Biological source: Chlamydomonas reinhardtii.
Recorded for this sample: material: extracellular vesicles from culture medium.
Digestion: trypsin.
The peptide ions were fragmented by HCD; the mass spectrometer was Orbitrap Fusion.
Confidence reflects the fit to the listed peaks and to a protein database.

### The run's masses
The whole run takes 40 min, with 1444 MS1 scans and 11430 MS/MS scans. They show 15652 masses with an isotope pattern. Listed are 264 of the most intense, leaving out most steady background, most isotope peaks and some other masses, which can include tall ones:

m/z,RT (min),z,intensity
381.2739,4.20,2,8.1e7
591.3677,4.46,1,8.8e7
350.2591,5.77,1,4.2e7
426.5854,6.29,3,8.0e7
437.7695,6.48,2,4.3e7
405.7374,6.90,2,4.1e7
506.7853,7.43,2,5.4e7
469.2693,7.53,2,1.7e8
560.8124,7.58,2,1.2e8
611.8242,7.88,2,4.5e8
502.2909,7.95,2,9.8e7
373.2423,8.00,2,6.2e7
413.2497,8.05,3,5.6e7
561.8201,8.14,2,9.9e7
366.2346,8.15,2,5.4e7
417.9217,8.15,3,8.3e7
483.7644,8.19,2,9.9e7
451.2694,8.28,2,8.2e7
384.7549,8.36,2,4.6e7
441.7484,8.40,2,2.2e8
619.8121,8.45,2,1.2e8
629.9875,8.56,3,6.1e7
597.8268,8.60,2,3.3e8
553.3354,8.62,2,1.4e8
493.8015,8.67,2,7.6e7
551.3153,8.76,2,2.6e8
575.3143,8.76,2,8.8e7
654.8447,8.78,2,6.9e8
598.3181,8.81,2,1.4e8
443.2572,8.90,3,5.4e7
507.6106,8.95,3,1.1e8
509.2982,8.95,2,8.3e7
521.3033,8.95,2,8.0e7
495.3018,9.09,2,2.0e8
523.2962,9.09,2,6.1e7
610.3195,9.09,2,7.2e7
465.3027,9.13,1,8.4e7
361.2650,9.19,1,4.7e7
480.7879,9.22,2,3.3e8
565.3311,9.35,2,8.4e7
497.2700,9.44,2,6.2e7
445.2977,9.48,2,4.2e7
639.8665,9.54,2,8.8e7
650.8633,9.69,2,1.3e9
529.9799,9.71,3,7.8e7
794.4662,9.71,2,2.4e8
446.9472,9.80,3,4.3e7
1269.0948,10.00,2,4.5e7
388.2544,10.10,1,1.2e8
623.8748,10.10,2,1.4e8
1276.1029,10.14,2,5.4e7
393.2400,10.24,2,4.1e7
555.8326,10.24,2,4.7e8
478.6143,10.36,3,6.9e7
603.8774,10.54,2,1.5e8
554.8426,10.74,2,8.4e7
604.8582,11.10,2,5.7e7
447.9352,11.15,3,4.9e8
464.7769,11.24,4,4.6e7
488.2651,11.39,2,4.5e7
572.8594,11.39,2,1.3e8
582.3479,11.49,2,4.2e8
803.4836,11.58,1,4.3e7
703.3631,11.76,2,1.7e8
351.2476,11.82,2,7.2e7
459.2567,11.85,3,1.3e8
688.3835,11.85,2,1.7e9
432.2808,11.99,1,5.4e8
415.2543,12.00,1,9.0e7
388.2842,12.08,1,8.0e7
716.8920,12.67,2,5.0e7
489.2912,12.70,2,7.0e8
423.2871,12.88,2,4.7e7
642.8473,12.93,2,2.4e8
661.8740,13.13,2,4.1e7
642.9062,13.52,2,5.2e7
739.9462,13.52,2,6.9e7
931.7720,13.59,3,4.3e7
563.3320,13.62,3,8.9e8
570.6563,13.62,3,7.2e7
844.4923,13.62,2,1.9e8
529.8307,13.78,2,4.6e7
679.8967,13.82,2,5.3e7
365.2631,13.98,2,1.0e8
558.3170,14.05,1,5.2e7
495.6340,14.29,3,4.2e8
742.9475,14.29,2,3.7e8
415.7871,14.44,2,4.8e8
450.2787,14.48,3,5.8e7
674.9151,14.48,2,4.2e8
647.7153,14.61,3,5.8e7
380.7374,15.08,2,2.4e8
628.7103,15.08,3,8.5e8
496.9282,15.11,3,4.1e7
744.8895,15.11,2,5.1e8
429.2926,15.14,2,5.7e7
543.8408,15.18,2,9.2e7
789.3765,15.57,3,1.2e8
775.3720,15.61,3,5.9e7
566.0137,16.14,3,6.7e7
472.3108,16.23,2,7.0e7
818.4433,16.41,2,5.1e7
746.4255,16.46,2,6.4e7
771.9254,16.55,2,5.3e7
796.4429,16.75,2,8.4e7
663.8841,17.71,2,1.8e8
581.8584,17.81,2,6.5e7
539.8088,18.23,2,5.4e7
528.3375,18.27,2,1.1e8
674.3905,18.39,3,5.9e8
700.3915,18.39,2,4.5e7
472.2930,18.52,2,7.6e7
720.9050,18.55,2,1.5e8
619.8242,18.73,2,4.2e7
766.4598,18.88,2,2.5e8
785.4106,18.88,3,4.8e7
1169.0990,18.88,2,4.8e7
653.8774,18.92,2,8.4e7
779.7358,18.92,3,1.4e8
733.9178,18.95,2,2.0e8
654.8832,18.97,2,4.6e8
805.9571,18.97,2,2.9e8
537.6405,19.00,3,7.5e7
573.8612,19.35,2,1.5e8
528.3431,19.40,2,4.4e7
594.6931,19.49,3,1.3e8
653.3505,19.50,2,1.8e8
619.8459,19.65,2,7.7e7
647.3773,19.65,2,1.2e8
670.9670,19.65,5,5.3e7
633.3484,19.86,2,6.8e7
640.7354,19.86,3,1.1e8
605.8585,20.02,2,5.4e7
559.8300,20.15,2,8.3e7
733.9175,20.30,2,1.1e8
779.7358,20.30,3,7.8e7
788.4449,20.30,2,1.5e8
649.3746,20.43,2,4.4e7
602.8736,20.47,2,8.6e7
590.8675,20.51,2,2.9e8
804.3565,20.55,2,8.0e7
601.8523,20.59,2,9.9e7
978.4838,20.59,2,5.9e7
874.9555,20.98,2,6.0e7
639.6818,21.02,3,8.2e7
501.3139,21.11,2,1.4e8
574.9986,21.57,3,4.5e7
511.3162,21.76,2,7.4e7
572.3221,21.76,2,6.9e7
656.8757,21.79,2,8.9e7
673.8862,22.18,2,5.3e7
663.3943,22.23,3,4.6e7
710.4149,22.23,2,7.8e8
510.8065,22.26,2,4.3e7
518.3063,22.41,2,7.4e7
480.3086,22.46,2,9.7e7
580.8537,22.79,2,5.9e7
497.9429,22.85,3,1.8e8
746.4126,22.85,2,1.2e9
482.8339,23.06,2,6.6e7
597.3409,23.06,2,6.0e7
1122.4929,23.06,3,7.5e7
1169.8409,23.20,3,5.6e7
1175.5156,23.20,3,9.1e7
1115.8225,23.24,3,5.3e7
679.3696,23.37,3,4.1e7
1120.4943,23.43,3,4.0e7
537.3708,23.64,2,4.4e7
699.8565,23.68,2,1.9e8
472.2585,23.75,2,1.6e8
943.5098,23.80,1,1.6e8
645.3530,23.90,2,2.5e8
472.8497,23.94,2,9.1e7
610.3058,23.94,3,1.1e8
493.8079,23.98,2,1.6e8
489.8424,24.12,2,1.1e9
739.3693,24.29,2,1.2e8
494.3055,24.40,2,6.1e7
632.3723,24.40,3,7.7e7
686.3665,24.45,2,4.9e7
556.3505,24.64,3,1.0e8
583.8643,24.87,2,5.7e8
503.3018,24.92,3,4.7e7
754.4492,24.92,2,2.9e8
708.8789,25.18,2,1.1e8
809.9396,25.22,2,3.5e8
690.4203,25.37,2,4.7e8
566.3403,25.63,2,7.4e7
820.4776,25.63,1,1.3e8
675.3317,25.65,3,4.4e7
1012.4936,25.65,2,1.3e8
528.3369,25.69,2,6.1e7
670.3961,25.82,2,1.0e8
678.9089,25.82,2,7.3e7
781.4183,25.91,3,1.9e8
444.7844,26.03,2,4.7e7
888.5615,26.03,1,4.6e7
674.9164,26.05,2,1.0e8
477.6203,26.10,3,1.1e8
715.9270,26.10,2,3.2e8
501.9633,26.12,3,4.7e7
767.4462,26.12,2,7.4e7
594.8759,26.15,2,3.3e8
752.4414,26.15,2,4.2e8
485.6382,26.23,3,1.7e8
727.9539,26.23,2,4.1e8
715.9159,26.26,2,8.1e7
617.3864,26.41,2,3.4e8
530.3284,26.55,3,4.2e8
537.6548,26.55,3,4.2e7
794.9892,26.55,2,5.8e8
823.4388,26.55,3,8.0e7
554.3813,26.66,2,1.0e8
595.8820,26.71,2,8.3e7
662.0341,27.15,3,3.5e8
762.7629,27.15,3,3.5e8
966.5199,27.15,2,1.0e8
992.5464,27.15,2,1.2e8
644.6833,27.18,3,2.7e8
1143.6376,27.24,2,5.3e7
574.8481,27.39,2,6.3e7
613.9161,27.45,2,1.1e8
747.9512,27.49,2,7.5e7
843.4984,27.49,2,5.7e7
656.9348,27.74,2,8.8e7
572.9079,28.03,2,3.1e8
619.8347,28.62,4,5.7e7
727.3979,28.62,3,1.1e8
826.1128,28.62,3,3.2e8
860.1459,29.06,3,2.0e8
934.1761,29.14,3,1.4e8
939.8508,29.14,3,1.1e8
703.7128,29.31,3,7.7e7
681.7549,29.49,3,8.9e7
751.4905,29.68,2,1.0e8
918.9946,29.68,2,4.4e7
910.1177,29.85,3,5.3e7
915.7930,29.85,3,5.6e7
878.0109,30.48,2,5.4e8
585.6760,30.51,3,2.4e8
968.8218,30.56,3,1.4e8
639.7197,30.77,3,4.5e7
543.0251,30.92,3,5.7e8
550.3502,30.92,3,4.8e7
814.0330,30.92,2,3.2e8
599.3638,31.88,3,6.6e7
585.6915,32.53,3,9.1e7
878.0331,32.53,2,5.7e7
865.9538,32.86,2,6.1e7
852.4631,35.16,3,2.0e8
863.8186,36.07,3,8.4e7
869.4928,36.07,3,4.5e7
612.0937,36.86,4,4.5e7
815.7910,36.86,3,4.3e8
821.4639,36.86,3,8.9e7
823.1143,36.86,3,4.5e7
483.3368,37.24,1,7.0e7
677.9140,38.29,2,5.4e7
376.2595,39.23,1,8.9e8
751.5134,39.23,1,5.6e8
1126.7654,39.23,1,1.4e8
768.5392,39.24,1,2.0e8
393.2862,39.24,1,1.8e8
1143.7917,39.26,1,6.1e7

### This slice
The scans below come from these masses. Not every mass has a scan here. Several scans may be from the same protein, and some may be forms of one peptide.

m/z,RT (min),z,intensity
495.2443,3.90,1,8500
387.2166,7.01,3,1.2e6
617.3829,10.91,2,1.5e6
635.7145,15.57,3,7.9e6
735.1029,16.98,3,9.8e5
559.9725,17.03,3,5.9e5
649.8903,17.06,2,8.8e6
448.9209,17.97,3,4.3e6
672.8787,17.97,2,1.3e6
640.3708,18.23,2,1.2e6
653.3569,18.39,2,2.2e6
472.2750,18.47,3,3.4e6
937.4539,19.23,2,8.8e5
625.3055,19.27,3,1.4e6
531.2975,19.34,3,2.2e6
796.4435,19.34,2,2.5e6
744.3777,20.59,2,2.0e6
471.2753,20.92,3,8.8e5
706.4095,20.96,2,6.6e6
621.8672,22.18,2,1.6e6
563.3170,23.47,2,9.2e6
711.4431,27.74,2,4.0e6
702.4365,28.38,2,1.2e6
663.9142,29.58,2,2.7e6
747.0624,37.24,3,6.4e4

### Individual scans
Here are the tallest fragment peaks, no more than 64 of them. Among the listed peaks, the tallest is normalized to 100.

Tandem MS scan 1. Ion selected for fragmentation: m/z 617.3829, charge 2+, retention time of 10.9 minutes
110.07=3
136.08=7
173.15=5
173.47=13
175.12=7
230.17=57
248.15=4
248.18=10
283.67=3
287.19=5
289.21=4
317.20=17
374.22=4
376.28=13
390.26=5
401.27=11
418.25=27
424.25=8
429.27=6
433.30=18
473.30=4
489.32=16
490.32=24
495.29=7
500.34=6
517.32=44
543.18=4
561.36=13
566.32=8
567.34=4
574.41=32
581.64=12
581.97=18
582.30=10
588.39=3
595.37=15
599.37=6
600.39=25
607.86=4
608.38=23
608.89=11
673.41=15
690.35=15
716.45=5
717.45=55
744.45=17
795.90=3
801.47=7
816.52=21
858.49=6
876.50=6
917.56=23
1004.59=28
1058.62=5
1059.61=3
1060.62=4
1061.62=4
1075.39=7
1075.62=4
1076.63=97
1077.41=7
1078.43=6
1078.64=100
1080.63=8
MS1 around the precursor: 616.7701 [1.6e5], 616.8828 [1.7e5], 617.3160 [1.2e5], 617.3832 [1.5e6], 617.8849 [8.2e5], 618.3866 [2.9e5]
Hits:
1. (tmt)-STVVGAGGK(tmt), probability 99%
Source protein: procollagen-proline 4-dioxygenase (CHLRE_02g081600v5, A0A2K3E0K8)
What each peak is: 230.17: whole tag | 289.21: a1 | 317.20: b1 | 376.28: y1 | 390.26: a2 | 418.25: b2 | 433.30: y2 | 473.30: y3-NH3 | 489.32: a3 | 490.32: y3 | 517.32: b3 | 561.36: y4 | 608.38: precursor-H2O(2+) | 673.41: b5 | 716.45: a6 | 717.45: y6 | 744.45: b6 | 801.47: b7 | 816.52: y7 | 858.49: b8 | 917.56: y8

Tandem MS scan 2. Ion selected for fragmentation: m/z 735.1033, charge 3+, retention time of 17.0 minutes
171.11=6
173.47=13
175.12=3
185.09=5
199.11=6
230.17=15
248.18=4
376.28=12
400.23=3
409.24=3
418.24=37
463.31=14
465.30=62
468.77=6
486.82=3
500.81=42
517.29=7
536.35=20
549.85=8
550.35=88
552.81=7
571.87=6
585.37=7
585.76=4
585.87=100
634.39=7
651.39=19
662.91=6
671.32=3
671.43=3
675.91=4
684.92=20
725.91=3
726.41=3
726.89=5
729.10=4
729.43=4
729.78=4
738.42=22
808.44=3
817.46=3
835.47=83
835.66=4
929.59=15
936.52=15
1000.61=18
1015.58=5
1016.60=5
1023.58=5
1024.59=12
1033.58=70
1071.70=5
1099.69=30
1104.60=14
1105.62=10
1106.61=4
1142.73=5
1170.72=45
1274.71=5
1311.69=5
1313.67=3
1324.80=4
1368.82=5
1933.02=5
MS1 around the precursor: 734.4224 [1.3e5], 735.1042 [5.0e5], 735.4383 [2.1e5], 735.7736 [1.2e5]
Hits:
1. (tmt)-K(tmt)NLDAVAPTPSTSSK(tmt), probability 99%
Source protein: Nuclear gene (Q39605)
What each peak is: 171.11: internal AV | 185.09: internal PS | 199.11: internal PT | 230.17: whole tag | 376.28: y1 | 409.24: y6-H2O(2+) | 418.24: y6(2+) | 463.31: y2 | 465.30: b4(2+) | 468.77: y7(2+) | 500.81: b5(2+) | 517.29: y8(2+) | 550.35: y3 | 552.81: y9(2+) | 585.87: b7(2+) | 634.39: b8(2+) | 651.39: y4 | 675.91: b9-H2O(2+) | 684.92: b9(2+) | 729.10: precursor-H2O(3+) | 729.43: precursor-NH3(3+) | 738.42: y5 | 817.46: y6-H2O | 835.47: y6 | 929.59: b4 | 936.52: y7 | 1000.61: b5 | 1033.58: y8 | 1071.70: a6 | 1099.69: b6 | 1104.60: y9 | 1142.73: a7 | 1170.72: b7 | 1274.71: y11 | 1368.82: b9

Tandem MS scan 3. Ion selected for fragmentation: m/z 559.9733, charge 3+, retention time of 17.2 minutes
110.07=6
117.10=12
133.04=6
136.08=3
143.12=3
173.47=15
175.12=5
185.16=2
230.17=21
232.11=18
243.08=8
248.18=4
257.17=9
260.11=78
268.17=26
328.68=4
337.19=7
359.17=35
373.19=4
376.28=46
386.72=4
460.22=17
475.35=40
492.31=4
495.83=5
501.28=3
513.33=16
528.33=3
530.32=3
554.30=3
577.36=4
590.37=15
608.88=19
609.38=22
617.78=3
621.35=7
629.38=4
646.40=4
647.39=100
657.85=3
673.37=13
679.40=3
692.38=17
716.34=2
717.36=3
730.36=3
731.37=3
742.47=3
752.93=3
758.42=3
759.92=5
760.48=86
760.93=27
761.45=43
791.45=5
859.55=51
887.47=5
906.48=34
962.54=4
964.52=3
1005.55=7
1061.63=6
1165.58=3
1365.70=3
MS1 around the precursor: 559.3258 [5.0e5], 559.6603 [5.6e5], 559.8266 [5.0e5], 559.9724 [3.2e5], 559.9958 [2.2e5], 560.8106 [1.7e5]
Hits:
1. (tmt)-YVEAVDVC(cam)HK(tmt), probability 99%
Source protein: Uncharacterized protein (CHLRE_06g268800v5, A0A2K3DN83)
What each peak is: 110.07: imm(H) | 133.04: imm(C(cam)) | 136.08: imm(Y) | 230.17: whole tag | 257.17: y2(2+) | 328.68: y3-NH3(2+) | 337.19: y3(2+) | 376.28: y1 | 386.72: y4(2+) | 492.31: b2 | 513.33: y2 | 554.30: precursor-NH3(3+) | 621.35: b3 | 673.37: y3 | 692.38: b4 | 791.45: b5 | 887.47: y5 | 906.48: b6 | 1005.55: b7 | 1165.58: b8

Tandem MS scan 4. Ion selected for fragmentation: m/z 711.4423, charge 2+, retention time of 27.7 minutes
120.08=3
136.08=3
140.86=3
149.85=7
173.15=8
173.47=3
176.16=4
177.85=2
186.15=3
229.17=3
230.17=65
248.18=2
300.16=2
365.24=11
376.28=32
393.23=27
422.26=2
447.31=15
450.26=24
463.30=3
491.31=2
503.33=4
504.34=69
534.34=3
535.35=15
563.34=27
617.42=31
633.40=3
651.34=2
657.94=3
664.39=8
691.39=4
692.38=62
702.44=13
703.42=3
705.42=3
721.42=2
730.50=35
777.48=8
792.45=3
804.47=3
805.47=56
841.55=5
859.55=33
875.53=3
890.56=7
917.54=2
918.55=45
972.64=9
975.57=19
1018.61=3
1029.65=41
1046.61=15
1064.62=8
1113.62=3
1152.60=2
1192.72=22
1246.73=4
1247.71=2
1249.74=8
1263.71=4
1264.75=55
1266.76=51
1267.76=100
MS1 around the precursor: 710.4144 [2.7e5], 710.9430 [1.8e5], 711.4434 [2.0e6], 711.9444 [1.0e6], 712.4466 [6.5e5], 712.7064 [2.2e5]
Hits:
1. (tmt)-YGIELIGAK(tmt), probability 99%
Source protein: Carbamoyl phosphate synthase arginine-specific large chain, chloroplastic (CHLRE_08g358580v5, A0A2K3DGA4)
What each peak is: 136.08: imm(Y) | 230.17: whole tag | 300.16: internal GIE | 365.24: a1 | 376.28: y1 | 393.23: b1 | 422.26: a2 | 447.31: y2 | 450.26: b2 | 504.34: y3 | 535.35: a3 | 563.34: b3 | 617.42: y4 | 664.39: a4 | 692.38: b4 | 702.44: precursor-H2O(2+) | 730.50: y5 | 777.48: a5 | 805.47: b5 | 859.55: y6 | 918.55: b6 | 972.64: y7 | 975.57: b7 | 1018.61: a8 | 1029.65: y8 | 1046.61: b8

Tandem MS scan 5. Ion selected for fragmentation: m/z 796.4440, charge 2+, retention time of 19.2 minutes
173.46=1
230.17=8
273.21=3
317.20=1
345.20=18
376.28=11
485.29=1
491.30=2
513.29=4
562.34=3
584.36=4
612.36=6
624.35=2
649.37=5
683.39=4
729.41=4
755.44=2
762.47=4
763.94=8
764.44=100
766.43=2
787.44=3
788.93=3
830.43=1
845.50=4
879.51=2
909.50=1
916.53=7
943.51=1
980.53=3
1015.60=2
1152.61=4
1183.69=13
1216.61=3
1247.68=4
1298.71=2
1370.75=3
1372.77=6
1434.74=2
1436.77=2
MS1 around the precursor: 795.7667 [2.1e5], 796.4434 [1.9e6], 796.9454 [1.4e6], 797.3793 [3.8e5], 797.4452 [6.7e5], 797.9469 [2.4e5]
Hits:
1. (tmt)-DPAVAM(ox)LSADK(tmt), probability 99%
Source protein: Uncharacterized protein (CHLRE_12g490600v5, A8ILP7)
What each peak is: 230.17: whole tag | 317.20: a1 | 345.20: b1 | 376.28: y1 | 485.29: a3 | 491.30: y2 | 513.29: b3 | 562.34: y3 | 584.36: a4 | 612.36: b4 | 624.35: y10(2+) | 649.37: y4 | 683.39: b5 | 762.47: y5 | 764.44: precursor-CH4SO(2+) | 766.43: b6-CH4SO | 787.44: precursor-H2O(2+) | 830.43: b6 | 845.50: y6-CH4SO | 879.51: b7-CH4SO | 909.50: y6 | 916.53: y7-CH4SO | 943.51: b7 | 980.53: y7 | 1015.60: y8-CH4SO | 1152.61: b10-CH4SO | 1183.69: y10-CH4SO | 1216.61: b10 | 1247.68: y10

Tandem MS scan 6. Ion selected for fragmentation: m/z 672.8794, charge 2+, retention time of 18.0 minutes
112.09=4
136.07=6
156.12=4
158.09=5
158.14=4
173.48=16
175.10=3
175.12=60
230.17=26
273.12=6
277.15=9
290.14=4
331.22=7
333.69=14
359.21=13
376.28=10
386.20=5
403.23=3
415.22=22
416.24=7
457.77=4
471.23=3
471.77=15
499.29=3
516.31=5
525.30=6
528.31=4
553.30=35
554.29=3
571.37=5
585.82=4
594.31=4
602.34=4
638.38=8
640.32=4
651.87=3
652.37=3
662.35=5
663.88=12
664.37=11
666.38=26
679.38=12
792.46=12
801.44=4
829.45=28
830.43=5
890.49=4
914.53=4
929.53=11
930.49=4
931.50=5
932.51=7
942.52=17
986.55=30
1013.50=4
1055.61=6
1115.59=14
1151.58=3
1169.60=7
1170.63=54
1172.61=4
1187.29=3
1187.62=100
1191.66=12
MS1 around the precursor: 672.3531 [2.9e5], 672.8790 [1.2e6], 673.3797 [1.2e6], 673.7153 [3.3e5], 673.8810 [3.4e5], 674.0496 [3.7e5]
Hits:
1. (tmt)-EGHIYLLDR, probability 99%
Source protein: Uncharacterized protein (CHLRE_13g576400v5, A8HT91)
What each peak is: 112.09: imm(R-NH3) | 136.07: imm(Y) | 158.09: y1-NH3 | 175.12: y1 | 230.17: whole tag | 273.12: y2-NH3 | 290.14: y2 | 331.22: a1 | 333.69: b4(2+) | 359.21: b1 | 386.20: y3-NH3 | 403.23: y3 | 415.22: b5(2+) | 416.24: b2 | 471.23: internal GHIY | 471.77: b6(2+) | 499.29: y4-NH3 | 516.31: y4 | 525.30: a3 | 528.31: b7(2+) | 553.30: b3 | 585.82: b8(2+) | 662.35: y5-NH3 | 663.88: precursor-H2O(2+) | 664.37: precursor-NH3(2+) | 666.38: b4 | 679.38: y5 | 792.46: y6 | 801.44: a5 | 829.45: b5 | 914.53: a6 | 929.53: y7 | 942.52: b6 | 986.55: y8 | 1055.61: b7 | 1170.63: b8

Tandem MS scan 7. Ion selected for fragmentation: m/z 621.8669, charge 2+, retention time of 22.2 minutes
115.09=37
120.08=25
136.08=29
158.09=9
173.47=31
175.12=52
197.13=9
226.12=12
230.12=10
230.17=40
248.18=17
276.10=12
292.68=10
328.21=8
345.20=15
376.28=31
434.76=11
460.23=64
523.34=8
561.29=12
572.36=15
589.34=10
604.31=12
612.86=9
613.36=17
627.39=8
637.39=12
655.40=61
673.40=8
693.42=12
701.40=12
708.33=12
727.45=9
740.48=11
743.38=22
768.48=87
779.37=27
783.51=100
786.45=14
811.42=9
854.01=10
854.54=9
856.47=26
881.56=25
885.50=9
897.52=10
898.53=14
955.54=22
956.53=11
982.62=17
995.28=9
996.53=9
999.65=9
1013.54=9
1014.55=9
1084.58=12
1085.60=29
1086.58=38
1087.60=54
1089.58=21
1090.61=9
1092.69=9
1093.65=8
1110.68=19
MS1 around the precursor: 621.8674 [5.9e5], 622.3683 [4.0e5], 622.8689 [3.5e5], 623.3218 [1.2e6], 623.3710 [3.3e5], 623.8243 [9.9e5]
Hits:
1. (tmt)-DDPSVLVLR, probability 98%
Source protein: Nuclear gene (Q39605)
What each peak is: 158.09: y1-NH3 | 175.12: y1 | 230.17: whole tag | 345.20: b1 | 460.23: b2 | 612.86: precursor-H2O(2+) | 613.36: precursor-NH3(2+) | 743.38: b5 | 783.51: y7 | 856.47: b6 | 898.53: y8 | 955.54: b7

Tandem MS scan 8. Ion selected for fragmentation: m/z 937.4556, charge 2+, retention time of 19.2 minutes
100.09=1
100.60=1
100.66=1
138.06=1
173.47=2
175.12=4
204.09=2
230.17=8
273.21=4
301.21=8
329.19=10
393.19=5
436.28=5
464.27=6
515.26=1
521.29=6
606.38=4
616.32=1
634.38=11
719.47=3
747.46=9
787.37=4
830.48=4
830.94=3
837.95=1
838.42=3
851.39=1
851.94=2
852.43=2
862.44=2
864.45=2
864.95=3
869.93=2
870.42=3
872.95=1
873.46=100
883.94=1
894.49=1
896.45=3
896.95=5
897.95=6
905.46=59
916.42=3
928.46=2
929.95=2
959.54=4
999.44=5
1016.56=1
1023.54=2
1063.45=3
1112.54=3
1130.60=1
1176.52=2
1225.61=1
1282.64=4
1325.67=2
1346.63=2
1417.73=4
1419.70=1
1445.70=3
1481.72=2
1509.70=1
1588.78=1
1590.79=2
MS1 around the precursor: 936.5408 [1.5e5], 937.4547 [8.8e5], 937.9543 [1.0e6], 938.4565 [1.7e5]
Hits:
1. (tmt)-AYGLLM(ox)EGNTADAM(ox)R, probability 99%
Source protein: Uncharacterized protein (CHLRE_06g268800v5, A0A2K3DN83)
What each peak is: 175.12: y1 | 230.17: whole tag | 273.21: a1 | 301.21: b1 | 329.19: y3-CH4SO | 393.19: y3 | 436.28: a2 | 464.27: b2 | 515.26: y5-CH4SO | 521.29: b3 | 606.38: a4 | 634.38: b4 | 719.47: a5 | 747.46: b5 | 787.37: y8-CH4SO | 894.49: b6 | 905.46: precursor-CH4SO(2+) | 916.42: y9-CH4SO | 959.54: b7-CH4SO | 1016.56: b8-CH4SO | 1023.54: b7 | 1063.45: y10-CH4SO | 1130.60: b9-CH4SO | 1481.72: b12 | 1509.70: y14-CH4SO

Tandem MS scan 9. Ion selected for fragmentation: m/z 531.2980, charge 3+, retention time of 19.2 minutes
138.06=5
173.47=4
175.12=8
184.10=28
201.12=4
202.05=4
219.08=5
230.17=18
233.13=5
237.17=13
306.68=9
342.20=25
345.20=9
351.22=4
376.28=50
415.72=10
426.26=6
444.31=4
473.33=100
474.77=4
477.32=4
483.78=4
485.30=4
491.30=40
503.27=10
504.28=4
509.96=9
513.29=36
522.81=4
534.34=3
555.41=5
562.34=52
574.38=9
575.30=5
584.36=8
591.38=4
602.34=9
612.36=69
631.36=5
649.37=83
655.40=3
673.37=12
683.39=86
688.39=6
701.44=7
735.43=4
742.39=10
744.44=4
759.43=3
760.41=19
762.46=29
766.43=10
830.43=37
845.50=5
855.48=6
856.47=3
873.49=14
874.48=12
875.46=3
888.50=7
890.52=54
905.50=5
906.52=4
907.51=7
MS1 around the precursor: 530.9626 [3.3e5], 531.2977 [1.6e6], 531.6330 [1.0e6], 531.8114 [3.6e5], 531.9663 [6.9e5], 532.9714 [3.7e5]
The same neutral mass as scan 5, at another charge and at about the same time. The peaks in common include scan 5's b4, b5, b6, y1, y2, y3, y4 and y5.
Hits:
1. (tmt)-DPAVAM(ox)LSADK(tmt), probability 99%
Source protein: Uncharacterized protein (CHLRE_12g490600v5, A8ILP7)
What each peak is: 201.12: internal LS | 219.08: internal AM(ox) | 230.17: whole tag | 345.20: b1 | 376.28: y1 | 485.30: a3 | 491.30: y2 | 509.96: precursor-CH4SO(3+) | 513.29: b3 | 562.34: y3 | 584.36: a4 | 612.36: b4 | 631.36: y4-H2O | 649.37: y4 | 655.40: a5 | 683.39: b5 | 744.44: y5-H2O | 762.46: y5 | 766.43: b6-CH4SO | 830.43: b6 | 845.50: y6-CH4SO

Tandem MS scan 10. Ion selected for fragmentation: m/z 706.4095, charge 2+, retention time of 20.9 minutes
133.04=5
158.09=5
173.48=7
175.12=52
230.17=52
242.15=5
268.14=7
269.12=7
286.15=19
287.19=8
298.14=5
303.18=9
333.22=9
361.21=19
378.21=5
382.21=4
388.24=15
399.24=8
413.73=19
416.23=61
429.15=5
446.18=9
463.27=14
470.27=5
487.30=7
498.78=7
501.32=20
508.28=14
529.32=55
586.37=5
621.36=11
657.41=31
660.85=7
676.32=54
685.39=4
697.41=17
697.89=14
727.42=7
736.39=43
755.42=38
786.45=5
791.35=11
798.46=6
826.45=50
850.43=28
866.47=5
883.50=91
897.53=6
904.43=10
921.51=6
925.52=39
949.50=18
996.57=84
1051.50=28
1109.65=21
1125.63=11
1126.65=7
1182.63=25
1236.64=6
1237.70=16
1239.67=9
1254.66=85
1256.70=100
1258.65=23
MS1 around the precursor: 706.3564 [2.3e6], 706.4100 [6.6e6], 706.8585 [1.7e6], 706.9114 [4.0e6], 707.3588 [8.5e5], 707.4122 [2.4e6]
Hits:
1. (tmt)-GELPEAVALQR, probability 99%
Source protein: Uncharacterized protein (CHLRE_06g268800v5, A0A2K3DN83)
What each peak is: 158.09: y1-NH3 | 175.12: y1 | 230.17: whole tag | 242.15: internal LQ | 286.15: y2-NH3 | 287.19: b1 | 298.14: internal PEA | 303.18: y2 | 388.24: a2 | 399.24: y3-NH3 | 416.23: b2 | 470.27: y4-NH3 | 487.30: y4 | 501.32: a3 | 529.32: b3 | 586.37: y5 | 657.41: y6 | 697.41: precursor-H2O(2+) | 697.89: precursor-NH3(2+) | 727.42: a5 | 755.42: b5 | 786.45: y7 | 798.46: a6 | 826.45: b6 | 866.47: y8-NH3 | 883.50: y8 | 897.53: a7 | 925.52: b7 | 1109.65: b9 | 1125.63: y10 | 1237.70: b10
Likely co-fragmented peptide: (tmt)-MFIDNVC(cam)QR, charge 2, m/z 706.36; its peaks: 508.28: b2 | 621.36: b3 | 676.32: y5 | 736.39: b4 | 791.35: y6 | 850.43: b5 | 904.43: y7 | 949.50: b6 | 1051.50: y8

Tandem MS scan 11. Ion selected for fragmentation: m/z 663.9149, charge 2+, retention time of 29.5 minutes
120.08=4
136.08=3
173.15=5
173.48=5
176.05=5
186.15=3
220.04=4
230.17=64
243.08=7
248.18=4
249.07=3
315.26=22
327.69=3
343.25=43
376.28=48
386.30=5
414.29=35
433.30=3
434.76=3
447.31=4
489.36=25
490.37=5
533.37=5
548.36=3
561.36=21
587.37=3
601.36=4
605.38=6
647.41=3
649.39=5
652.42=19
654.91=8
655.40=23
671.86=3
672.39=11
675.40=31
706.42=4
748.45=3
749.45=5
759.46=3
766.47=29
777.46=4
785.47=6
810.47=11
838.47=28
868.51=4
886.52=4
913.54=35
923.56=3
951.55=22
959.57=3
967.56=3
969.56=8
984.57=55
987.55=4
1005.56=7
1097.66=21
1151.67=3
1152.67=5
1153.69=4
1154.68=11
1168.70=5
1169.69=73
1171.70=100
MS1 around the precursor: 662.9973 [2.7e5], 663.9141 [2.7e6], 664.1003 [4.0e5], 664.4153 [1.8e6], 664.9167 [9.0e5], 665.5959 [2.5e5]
Hits:
1. (tmt)-LAFNYLK(tmt), probability 99%
Source protein: Uncharacterized protein (CHLRE_06g268800v5, A0A2K3DN83)
What each peak is: 120.08: imm(F) | 136.08: imm(Y) | 230.17: whole tag | 315.26: a1 | 343.25: b1 | 376.28: y1 | 386.30: a2 | 414.29: b2 | 489.36: y2 | 533.37: a3 | 561.36: b3 | 647.41: a4 | 652.42: y3 | 654.91: precursor-H2O(2+) | 655.40: precursor-NH3(2+) | 675.40: b4 | 748.45: y4-H2O | 766.47: y4 | 810.47: a5 | 838.47: b5 | 913.54: y5 | 923.56: a6 | 951.55: b6 | 967.56: y6-NH3 | 984.57: y6

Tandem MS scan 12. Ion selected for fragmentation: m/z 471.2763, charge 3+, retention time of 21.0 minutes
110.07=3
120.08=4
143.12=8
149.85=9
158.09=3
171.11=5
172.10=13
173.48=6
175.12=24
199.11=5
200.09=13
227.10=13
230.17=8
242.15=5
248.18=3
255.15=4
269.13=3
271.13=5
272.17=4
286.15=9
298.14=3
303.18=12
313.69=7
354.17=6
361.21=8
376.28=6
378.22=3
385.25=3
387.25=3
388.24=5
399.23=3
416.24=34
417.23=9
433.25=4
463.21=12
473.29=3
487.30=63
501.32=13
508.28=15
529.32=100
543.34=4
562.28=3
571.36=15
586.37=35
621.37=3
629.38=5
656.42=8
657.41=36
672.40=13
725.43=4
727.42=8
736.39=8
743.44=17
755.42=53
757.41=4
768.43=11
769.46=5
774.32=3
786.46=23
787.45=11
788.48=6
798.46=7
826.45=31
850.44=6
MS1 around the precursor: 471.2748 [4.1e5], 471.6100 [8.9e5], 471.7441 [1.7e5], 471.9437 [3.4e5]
The same neutral mass as scan 10, in a different charge state and at about the same time. The peaks in common include scan 10's b5, b6, y1, y2, y4, y5, y6 and y7.
Hits:
1. (tmt)-GELPEAVALQR, probability 99%
Source protein: Uncharacterized protein (CHLRE_06g268800v5, A0A2K3DN83)
What each peak is: 143.12: internal AV-CO | 158.09: y1-NH3 | 171.11: internal AV | 175.12: y1 | 199.11: internal PE-CO | 227.10: internal PE | 230.17: whole tag | 242.15: internal LQ | 286.15: y2-NH3 | 298.14: internal PEA | 303.18: y2 | 388.24: a2 | 399.23: y3-NH3 | 416.24: b2 | 433.25: y8-H2O(2+) | 487.30: y4 | 501.32: a3 | 529.32: b3 | 586.37: y5 | 657.41: y6 | 727.42: a5 | 755.42: b5 | 768.43: y7-H2O | 786.46: y7 | 798.46: a6 | 826.45: b6

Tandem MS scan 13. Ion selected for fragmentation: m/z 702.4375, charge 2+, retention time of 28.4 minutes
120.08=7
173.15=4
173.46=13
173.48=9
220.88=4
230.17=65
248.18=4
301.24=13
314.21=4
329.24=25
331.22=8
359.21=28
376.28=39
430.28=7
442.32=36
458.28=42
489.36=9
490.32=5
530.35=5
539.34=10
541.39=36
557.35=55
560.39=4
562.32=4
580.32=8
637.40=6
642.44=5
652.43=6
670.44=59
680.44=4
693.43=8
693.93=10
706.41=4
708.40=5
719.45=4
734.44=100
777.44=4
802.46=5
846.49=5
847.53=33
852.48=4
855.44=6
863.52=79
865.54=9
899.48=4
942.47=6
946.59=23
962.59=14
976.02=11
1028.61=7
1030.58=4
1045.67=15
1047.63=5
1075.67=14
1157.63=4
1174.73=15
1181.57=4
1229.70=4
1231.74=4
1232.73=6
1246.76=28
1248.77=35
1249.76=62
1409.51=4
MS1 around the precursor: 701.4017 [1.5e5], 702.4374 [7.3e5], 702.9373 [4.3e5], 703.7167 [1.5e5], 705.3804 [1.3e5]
Hits:
1. (tmt)-EVVLPFNK(tmt), probability 99%
Source protein: Carbamoyl phosphate synthase arginine-specific large chain, chloroplastic (CHLRE_08g358580v5, A0A2K3DGA4)
What each peak is: 120.08: imm(F) | 230.17: whole tag | 331.22: a1 | 359.21: b1 | 376.28: y1 | 430.28: a2 | 458.28: b2 | 490.32: y2 | 539.34: b3-H2O | 557.35: b3 | 637.40: y3 | 642.44: a4 | 652.43: b4-H2O | 670.44: b4 | 693.43: precursor-H2O(2+) | 693.93: precursor-NH3(2+) | 734.44: y4 | 847.53: y5 | 946.59: y6 | 1028.61: b7 | 1045.67: y7

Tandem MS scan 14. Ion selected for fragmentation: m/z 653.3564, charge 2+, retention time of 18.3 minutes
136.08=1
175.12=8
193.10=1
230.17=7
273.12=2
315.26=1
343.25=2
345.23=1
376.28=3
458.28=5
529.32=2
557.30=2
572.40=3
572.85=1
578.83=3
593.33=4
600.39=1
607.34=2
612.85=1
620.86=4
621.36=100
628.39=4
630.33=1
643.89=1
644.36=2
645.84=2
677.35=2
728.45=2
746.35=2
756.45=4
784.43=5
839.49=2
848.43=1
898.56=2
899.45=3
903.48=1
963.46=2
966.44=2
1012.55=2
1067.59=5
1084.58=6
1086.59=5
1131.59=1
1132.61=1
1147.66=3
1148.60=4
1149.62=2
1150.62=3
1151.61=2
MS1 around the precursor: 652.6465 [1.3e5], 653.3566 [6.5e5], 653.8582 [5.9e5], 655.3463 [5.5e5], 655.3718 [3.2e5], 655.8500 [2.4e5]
Hits:
1. (tmt)-LDAVQM(ox)IDR, probability 99%
Source protein: Uncharacterized protein (CHLRE_13g576400v5, A8HT91)
What each peak is: 175.12: y1 | 230.17: whole tag | 273.12: y2-NH3 | 315.26: a1 | 343.25: b1 | 458.28: b2 | 529.32: b3 | 600.39: a4 | 621.36: precursor-CH4SO(2+) | 628.39: b4 | 728.45: a5 | 756.45: b5 | 784.43: y7-CH4SO | 839.49: b6-CH4SO | 848.43: y7 | 903.48: b6 | 963.46: y8 | 1067.59: b8-CH4SO | 1131.59: b8 | 1132.61: b8 M+1

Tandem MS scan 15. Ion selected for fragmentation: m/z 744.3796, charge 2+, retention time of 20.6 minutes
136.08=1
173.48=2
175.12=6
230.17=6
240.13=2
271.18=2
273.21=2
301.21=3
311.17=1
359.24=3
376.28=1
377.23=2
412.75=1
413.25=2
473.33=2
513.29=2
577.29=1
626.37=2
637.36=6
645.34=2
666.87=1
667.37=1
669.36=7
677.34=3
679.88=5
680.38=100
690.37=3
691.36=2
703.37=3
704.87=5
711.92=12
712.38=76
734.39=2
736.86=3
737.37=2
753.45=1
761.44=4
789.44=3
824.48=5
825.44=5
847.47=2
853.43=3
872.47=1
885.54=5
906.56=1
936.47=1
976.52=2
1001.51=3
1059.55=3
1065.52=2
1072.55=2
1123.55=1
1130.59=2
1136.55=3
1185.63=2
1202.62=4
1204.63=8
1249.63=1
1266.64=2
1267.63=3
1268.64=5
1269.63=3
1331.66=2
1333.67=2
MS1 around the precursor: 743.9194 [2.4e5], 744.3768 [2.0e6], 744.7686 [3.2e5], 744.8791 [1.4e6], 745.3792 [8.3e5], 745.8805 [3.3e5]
Hits:
1. (tmt)-AM(ox)ELYM(ox)EALR, probability 90%
Source protein: Uncharacterized protein (CHLRE_06g268800v5, A0A2K3DN83)
What each peak is: 136.08: imm(Y) | 175.12: y1 | 230.17: whole tag | 271.18: y2-NH3 | 273.21: a1 | 301.21: b1 | 359.24: y3 | 513.29: b3-CH4SO | 577.29: b3 | 626.37: b4-CH4SO | 690.37: b4 | 712.38: precursor-CH4SO(2+) | 734.39: y6-CH4SO | 789.44: b5-CH4SO | 825.44: a5 | 847.47: y7-CH4SO | 853.43: b5 | 936.47: b6-CH4SO | 976.52: y8-CH4SO | 1065.52: b7-CH4SO | 1123.55: y9-CH4SO | 1249.63: b9-CH4SO

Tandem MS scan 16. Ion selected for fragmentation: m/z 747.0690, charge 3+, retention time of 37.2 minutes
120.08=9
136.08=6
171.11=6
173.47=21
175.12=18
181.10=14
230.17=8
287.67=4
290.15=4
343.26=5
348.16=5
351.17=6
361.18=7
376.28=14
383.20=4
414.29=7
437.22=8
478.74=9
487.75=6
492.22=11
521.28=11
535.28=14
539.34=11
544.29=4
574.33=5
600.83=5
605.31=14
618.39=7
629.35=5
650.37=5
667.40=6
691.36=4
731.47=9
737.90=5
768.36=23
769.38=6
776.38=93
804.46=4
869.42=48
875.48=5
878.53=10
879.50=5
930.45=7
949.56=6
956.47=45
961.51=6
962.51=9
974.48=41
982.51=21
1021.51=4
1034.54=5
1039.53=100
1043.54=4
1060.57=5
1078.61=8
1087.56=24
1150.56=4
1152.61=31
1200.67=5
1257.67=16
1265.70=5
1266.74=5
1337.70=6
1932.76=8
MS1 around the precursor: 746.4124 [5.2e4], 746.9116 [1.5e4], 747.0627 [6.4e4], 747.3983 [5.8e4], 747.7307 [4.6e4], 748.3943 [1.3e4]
Hits:
1. (tmt)-LAC(cam)SDPTLLGITYLMADR, probability 90%
Source protein: Uncharacterized protein (CHLRE_06g268800v5, A0A2K3DN83)
What each peak is: 136.08: imm(Y) | 171.11: internal LG | 175.12: y1 | 181.10: y3(2+) | 230.17: whole tag | 290.15: y2 | 343.26: b1 | 361.18: y3 | 414.29: b2 | 492.22: y4 | 574.33: b3 | 605.31: y5 | 768.36: y6 | 776.38: b5 | 869.42: y7 | 956.47: b7-H2O | 974.48: b7 | 982.51: y8 | 1021.51: y9-H2O | 1039.53: y9 | 1087.56: b8 | 1152.61: y10 | 1200.67: b9 | 1257.67: b10 | 1265.70: y11

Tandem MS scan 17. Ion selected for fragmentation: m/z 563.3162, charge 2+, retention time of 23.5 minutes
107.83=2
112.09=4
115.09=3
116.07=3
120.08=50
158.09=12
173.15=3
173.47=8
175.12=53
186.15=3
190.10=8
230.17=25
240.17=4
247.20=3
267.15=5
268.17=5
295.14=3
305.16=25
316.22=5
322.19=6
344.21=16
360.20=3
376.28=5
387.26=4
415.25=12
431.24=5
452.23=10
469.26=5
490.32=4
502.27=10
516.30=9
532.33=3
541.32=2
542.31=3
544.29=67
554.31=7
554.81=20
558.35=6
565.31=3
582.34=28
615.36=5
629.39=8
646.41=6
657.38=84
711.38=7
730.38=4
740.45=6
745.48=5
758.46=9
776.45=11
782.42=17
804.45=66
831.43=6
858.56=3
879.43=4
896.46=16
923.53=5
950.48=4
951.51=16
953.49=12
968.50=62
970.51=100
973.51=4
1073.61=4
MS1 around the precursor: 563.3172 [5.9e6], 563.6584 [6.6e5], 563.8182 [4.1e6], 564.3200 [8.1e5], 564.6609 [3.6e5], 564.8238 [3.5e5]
Hits:
1. (tmt)-NAELFFR, probability 99%
Source protein: Uncharacterized protein (CHLRE_06g268800v5, A0A2K3DN83)
What each peak is: 112.09: imm(R-NH3) | 120.08: imm(F) | 158.09: y1-NH3 | 175.12: y1 | 230.17: whole tag | 267.15: internal FF-CO | 295.14: internal FF | 305.16: y2-NH3 | 316.22: a1 | 322.19: y2 | 344.21: b1 | 387.26: a2 | 415.25: b2 | 452.23: y3-NH3 | 469.26: y3 | 516.30: a3 | 544.29: b3 | 554.31: precursor-H2O(2+) | 554.81: precursor-NH3(2+) | 565.31: y4-NH3 | 582.34: y4 | 629.39: a4 | 657.38: b4 | 711.38: y5 | 776.45: a5 | 782.42: y6 | 804.45: b5 | 951.51: b6

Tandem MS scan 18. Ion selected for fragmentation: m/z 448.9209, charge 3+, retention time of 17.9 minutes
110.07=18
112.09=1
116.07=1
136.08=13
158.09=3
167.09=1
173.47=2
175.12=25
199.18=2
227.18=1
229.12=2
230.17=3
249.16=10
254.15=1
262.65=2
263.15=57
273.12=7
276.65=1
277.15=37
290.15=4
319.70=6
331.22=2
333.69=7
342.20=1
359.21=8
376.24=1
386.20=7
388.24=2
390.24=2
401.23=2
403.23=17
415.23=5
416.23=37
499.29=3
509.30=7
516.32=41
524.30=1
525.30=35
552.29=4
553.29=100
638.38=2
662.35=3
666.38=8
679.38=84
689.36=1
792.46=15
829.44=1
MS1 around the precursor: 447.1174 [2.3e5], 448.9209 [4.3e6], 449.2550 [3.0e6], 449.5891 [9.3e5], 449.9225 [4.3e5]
Same neutral mass as scan 6, at another charge and at about the same time. Shared peaks include scan 6's b5, b5(2+), y1, y2, y3, y4, y5 and y6.
Hits:
1. (tmt)-EGHIYLLDR, probability 99%
Source protein: Uncharacterized protein (CHLRE_13g576400v5, A8HT91)
What each peak is: 110.07: imm(H) | 112.09: imm(R-NH3) | 136.08: imm(Y) | 158.09: y1-NH3 | 175.12: y1 | 199.18: internal LL-CO | 227.18: internal LL | 229.12: internal LD | 230.17: whole tag | 273.12: y2-NH3 | 277.15: b3(2+) | 290.15: y2 | 331.22: a1 | 333.69: b4(2+) | 342.20: internal LLD | 359.21: b1 | 386.20: y3-NH3 | 388.24: a2 | 390.24: internal IYL | 403.23: y3 | 415.23: b5(2+) | 416.23: b2 | 499.29: y4-NH3 | 516.32: y4 | 525.30: a3 | 553.29: b3 | 638.38: a4 | 662.35: y5-NH3 | 666.38: b4 | 679.38: y5 | 792.46: y6 | 829.44: b5

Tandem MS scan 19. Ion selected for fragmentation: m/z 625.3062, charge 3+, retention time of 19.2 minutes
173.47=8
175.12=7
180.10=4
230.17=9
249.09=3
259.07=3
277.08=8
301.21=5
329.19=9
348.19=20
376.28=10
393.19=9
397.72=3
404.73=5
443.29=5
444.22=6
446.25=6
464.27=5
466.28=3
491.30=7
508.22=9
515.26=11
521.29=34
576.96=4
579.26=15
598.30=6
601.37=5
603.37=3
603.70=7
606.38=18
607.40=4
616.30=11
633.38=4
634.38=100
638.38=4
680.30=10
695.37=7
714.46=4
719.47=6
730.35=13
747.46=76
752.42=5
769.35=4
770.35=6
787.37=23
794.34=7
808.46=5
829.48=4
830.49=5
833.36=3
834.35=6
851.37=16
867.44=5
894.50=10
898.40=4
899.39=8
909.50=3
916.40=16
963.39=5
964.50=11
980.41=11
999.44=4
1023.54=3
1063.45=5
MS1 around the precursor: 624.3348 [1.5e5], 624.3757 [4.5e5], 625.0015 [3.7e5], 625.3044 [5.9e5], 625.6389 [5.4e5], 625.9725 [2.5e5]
The same neutral mass as scan 8, in a different charge state and at about the same time. Recurring here: scan 8's b2, b3, b4, b5, b6, b7, y1 and y3.
Hits:
1. (tmt)-AYGLLM(ox)EGNTADAM(ox)R, probability 99%
Source protein: Uncharacterized protein (CHLRE_06g268800v5, A0A2K3DN83)
What each peak is: 175.12: y1 | 230.17: whole tag | 249.09: internal M(ox)E-CO | 259.07: internal M(ox)E-H2O | 277.08: internal M(ox)E | 301.21: b1 | 329.19: y3-CH4SO | 393.19: y3 | 444.22: y4-CH4SO | 464.27: b2 | 508.22: y4 | 515.26: y5-CH4SO | 521.29: b3 | 579.26: y5 | 606.38: a4 | 616.30: y6-CH4SO | 634.38: b4 | 680.30: y6 | 730.35: y7-CH4SO | 747.46: b5 | 787.37: y8-CH4SO | 794.34: y7 | 830.49: b6-CH4SO | 833.36: y8-H2O | 834.35: y8-NH3 | 851.37: y8 | 894.50: b6 | 980.41: y9 | 1023.54: b7 | 1063.45: y10-CH4SO

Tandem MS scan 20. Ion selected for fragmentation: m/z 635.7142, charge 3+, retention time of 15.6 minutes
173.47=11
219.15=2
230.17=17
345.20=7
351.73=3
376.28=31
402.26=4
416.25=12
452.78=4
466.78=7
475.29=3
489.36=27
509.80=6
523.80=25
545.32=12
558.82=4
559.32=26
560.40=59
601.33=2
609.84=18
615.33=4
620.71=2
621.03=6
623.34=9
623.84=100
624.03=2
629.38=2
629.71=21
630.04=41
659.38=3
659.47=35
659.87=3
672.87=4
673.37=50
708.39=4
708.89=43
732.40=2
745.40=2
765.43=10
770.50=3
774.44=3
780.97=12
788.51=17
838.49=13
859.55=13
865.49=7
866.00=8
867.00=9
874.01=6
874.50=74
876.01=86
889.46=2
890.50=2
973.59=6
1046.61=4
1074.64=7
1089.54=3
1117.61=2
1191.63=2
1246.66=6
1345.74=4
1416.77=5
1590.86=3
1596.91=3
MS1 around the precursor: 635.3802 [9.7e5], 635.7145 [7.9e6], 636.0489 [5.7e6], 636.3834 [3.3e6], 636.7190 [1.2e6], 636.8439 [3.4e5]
Hits:
1. (tmt)-DK(tmt)ETNAEVAIK(tmt), probability 99%
Source protein: Uncharacterized protein (CHLRE_16g657350v5, A8J8I4)
What each peak is: 230.17: whole tag | 345.20: b1 | 351.73: b2(2+) | 376.28: y1 | 416.25: b3(2+) | 466.78: b4(2+) | 489.36: y2 | 523.80: b5(2+) | 559.32: b6(2+) | 560.40: y3 | 615.33: b7-NH3(2+) | 623.84: b7(2+) | 629.71: precursor-H2O(3+) | 630.04: precursor-NH3(3+) | 659.47: y4 | 673.37: b8(2+) | 708.89: b9(2+) | 765.43: b10(2+) | 770.50: y5-H2O | 780.97: y10(2+) | 788.51: y5 | 859.55: y6 | 973.59: y7 | 1074.64: y8 | 1246.66: b7 | 1345.74: b8 | 1416.77: b9

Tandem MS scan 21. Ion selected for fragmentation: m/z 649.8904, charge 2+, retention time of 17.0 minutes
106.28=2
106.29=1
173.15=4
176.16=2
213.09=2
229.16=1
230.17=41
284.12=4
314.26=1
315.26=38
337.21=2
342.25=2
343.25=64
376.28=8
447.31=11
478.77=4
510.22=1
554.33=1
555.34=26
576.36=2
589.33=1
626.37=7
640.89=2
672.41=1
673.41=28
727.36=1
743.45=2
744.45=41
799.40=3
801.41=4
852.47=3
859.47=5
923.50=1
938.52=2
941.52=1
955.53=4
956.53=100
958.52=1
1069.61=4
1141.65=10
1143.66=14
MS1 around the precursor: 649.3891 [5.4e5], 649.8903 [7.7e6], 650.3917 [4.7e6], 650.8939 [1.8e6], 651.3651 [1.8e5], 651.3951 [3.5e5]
Hits:
1. (tmt)-IPDAPEAK(tmt), probability 99%
Source protein: Uncharacterized protein (CHLRE_06g268800v5, A0A2K3DN83)
What each peak is: 213.09: internal PD | 230.17: whole tag | 284.12: internal PDA | 315.26: a1 | 337.21: y4(2+) | 343.25: b1 | 376.28: y1 | 447.31: y2 | 478.77: y7(2+) | 510.22: internal PDAPE | 555.34: b3 | 576.36: y3 | 626.37: b4 | 640.89: precursor-H2O(2+) | 673.41: y4 | 744.45: y5 | 852.47: b6 | 859.47: y6 | 923.50: b7 | 938.52: y7-H2O | 956.53: y7

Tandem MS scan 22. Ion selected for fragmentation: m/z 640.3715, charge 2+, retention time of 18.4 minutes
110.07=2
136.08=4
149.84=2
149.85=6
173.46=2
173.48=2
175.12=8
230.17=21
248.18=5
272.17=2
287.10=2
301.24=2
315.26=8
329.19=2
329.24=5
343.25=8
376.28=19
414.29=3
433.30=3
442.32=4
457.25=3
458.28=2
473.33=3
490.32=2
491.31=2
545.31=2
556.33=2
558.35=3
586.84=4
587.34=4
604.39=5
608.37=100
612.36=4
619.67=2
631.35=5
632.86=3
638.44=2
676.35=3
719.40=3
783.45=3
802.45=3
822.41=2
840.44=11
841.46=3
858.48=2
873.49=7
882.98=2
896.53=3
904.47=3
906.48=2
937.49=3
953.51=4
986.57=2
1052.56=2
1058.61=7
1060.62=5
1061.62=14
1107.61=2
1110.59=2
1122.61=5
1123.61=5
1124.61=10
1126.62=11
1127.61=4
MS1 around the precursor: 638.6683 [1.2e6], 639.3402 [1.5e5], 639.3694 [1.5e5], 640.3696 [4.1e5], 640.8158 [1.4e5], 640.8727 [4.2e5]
Hits:
1. (tmt)-IAM(ox)DLDK(tmt), probability 90%
Source protein: Carbamoyl phosphate synthase arginine-specific large chain, chloroplastic (CHLRE_08g358580v5, A0A2K3DGA4)
What each peak is: 230.17: whole tag | 315.26: a1 | 343.25: b1 | 376.28: y1 | 414.29: b2 | 491.31: y2 | 604.39: y3 | 608.37: precursor-CH4SO(2+) | 612.36: b4-CH4SO | 676.35: b4 | 719.40: y4 | 873.49: y6-CH4SO | 904.47: b6 | 937.49: y6

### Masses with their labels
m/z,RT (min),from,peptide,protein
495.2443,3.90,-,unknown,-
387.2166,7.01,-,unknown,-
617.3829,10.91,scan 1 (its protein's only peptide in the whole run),(tmt)-STVVGAGGK(tmt),procollagen-proline 4-dioxygenase (A0A2K3E0K8) (rests on one peptide)
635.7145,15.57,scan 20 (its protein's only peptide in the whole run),(tmt)-DK(tmt)ETNAEVAIK(tmt),Uncharacterized protein (A8J8I4) (rests on one peptide)
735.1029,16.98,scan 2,(tmt)-K(tmt)NLDAVAPTPSTSSK(tmt),Nuclear gene (Q39605)
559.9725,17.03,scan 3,(tmt)-YVEAVDVC(cam)HK(tmt),Uncharacterized protein (A0A2K3DN83)
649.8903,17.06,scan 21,(tmt)-IPDAPEAK(tmt),Uncharacterized protein (A0A2K3DN83)
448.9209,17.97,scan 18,(tmt)-EGHIYLLDR,Uncharacterized protein (A8HT91)
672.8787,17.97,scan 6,(tmt)-EGHIYLLDR,Uncharacterized protein (A8HT91)
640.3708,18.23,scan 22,(tmt)-IAM(ox)DLDK(tmt),"Carbamoyl phosphate synthase arginine-specific large chain, chloroplastic (A0A2K3DGA4)"
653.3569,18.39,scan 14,(tmt)-LDAVQM(ox)IDR,Uncharacterized protein (A8HT91)
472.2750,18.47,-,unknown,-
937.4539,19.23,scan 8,(tmt)-AYGLLM(ox)EGNTADAM(ox)R,Uncharacterized protein (A0A2K3DN83)
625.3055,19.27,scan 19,(tmt)-AYGLLM(ox)EGNTADAM(ox)R,Uncharacterized protein (A0A2K3DN83)
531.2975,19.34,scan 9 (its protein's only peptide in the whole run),(tmt)-DPAVAM(ox)LSADK(tmt),Uncharacterized protein (A8ILP7) (rests on one peptide)
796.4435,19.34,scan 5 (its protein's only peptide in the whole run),(tmt)-DPAVAM(ox)LSADK(tmt),Uncharacterized protein (A8ILP7) (rests on one peptide)
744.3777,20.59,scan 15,(tmt)-AM(ox)ELYM(ox)EALR,Uncharacterized protein (A0A2K3DN83)
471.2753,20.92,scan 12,(tmt)-GELPEAVALQR,Uncharacterized protein (A0A2K3DN83)
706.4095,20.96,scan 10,(tmt)-GELPEAVALQR,Uncharacterized protein (A0A2K3DN83)
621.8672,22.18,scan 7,(tmt)-DDPSVLVLR,Nuclear gene (Q39605)
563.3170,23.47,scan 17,(tmt)-NAELFFR,Uncharacterized protein (A0A2K3DN83)
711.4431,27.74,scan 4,(tmt)-YGIELIGAK(tmt),"Carbamoyl phosphate synthase arginine-specific large chain, chloroplastic (A0A2K3DGA4)"
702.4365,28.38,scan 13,(tmt)-EVVLPFNK(tmt),"Carbamoyl phosphate synthase arginine-specific large chain, chloroplastic (A0A2K3DGA4)"
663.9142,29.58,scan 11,(tmt)-LAFNYLK(tmt),Uncharacterized protein (A0A2K3DN83)
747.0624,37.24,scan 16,(tmt)-LAC(cam)SDPTLLGITYLMADR,Uncharacterized protein (A0A2K3DN83)

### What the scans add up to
- Scans 2 and 7: 2 peptides of Nuclear gene (Q39605). These scans cover residues 10-24 and 377-385 of its 432 residues.
- Scans 3, 8, 10, 11, 12, 15, 16, 17, 19 and 21: 8 peptides of Uncharacterized protein (CHLRE_06g268800v5, A0A2K3DN83). These scans cover residues 43-57, 293-299, 307-324, 675-682, 920-930, 953-962, 1311-1317 and 1321-1330 of its 1355 residues.
- Scans 4, 13 and 22: 3 peptides of Carbamoyl phosphate synthase arginine-specific large chain, chloroplastic (CHLRE_08g358580v5, A0A2K3DGA4). These scans cover residues 191-199, 728-734 and 984-991 of its 1177 residues.
- Scans 6, 14 and 18: 2 peptides of Uncharacterized protein (CHLRE_13g576400v5, A8HT91). These scans cover residues 72-80 and 134-142 of its 410 residues.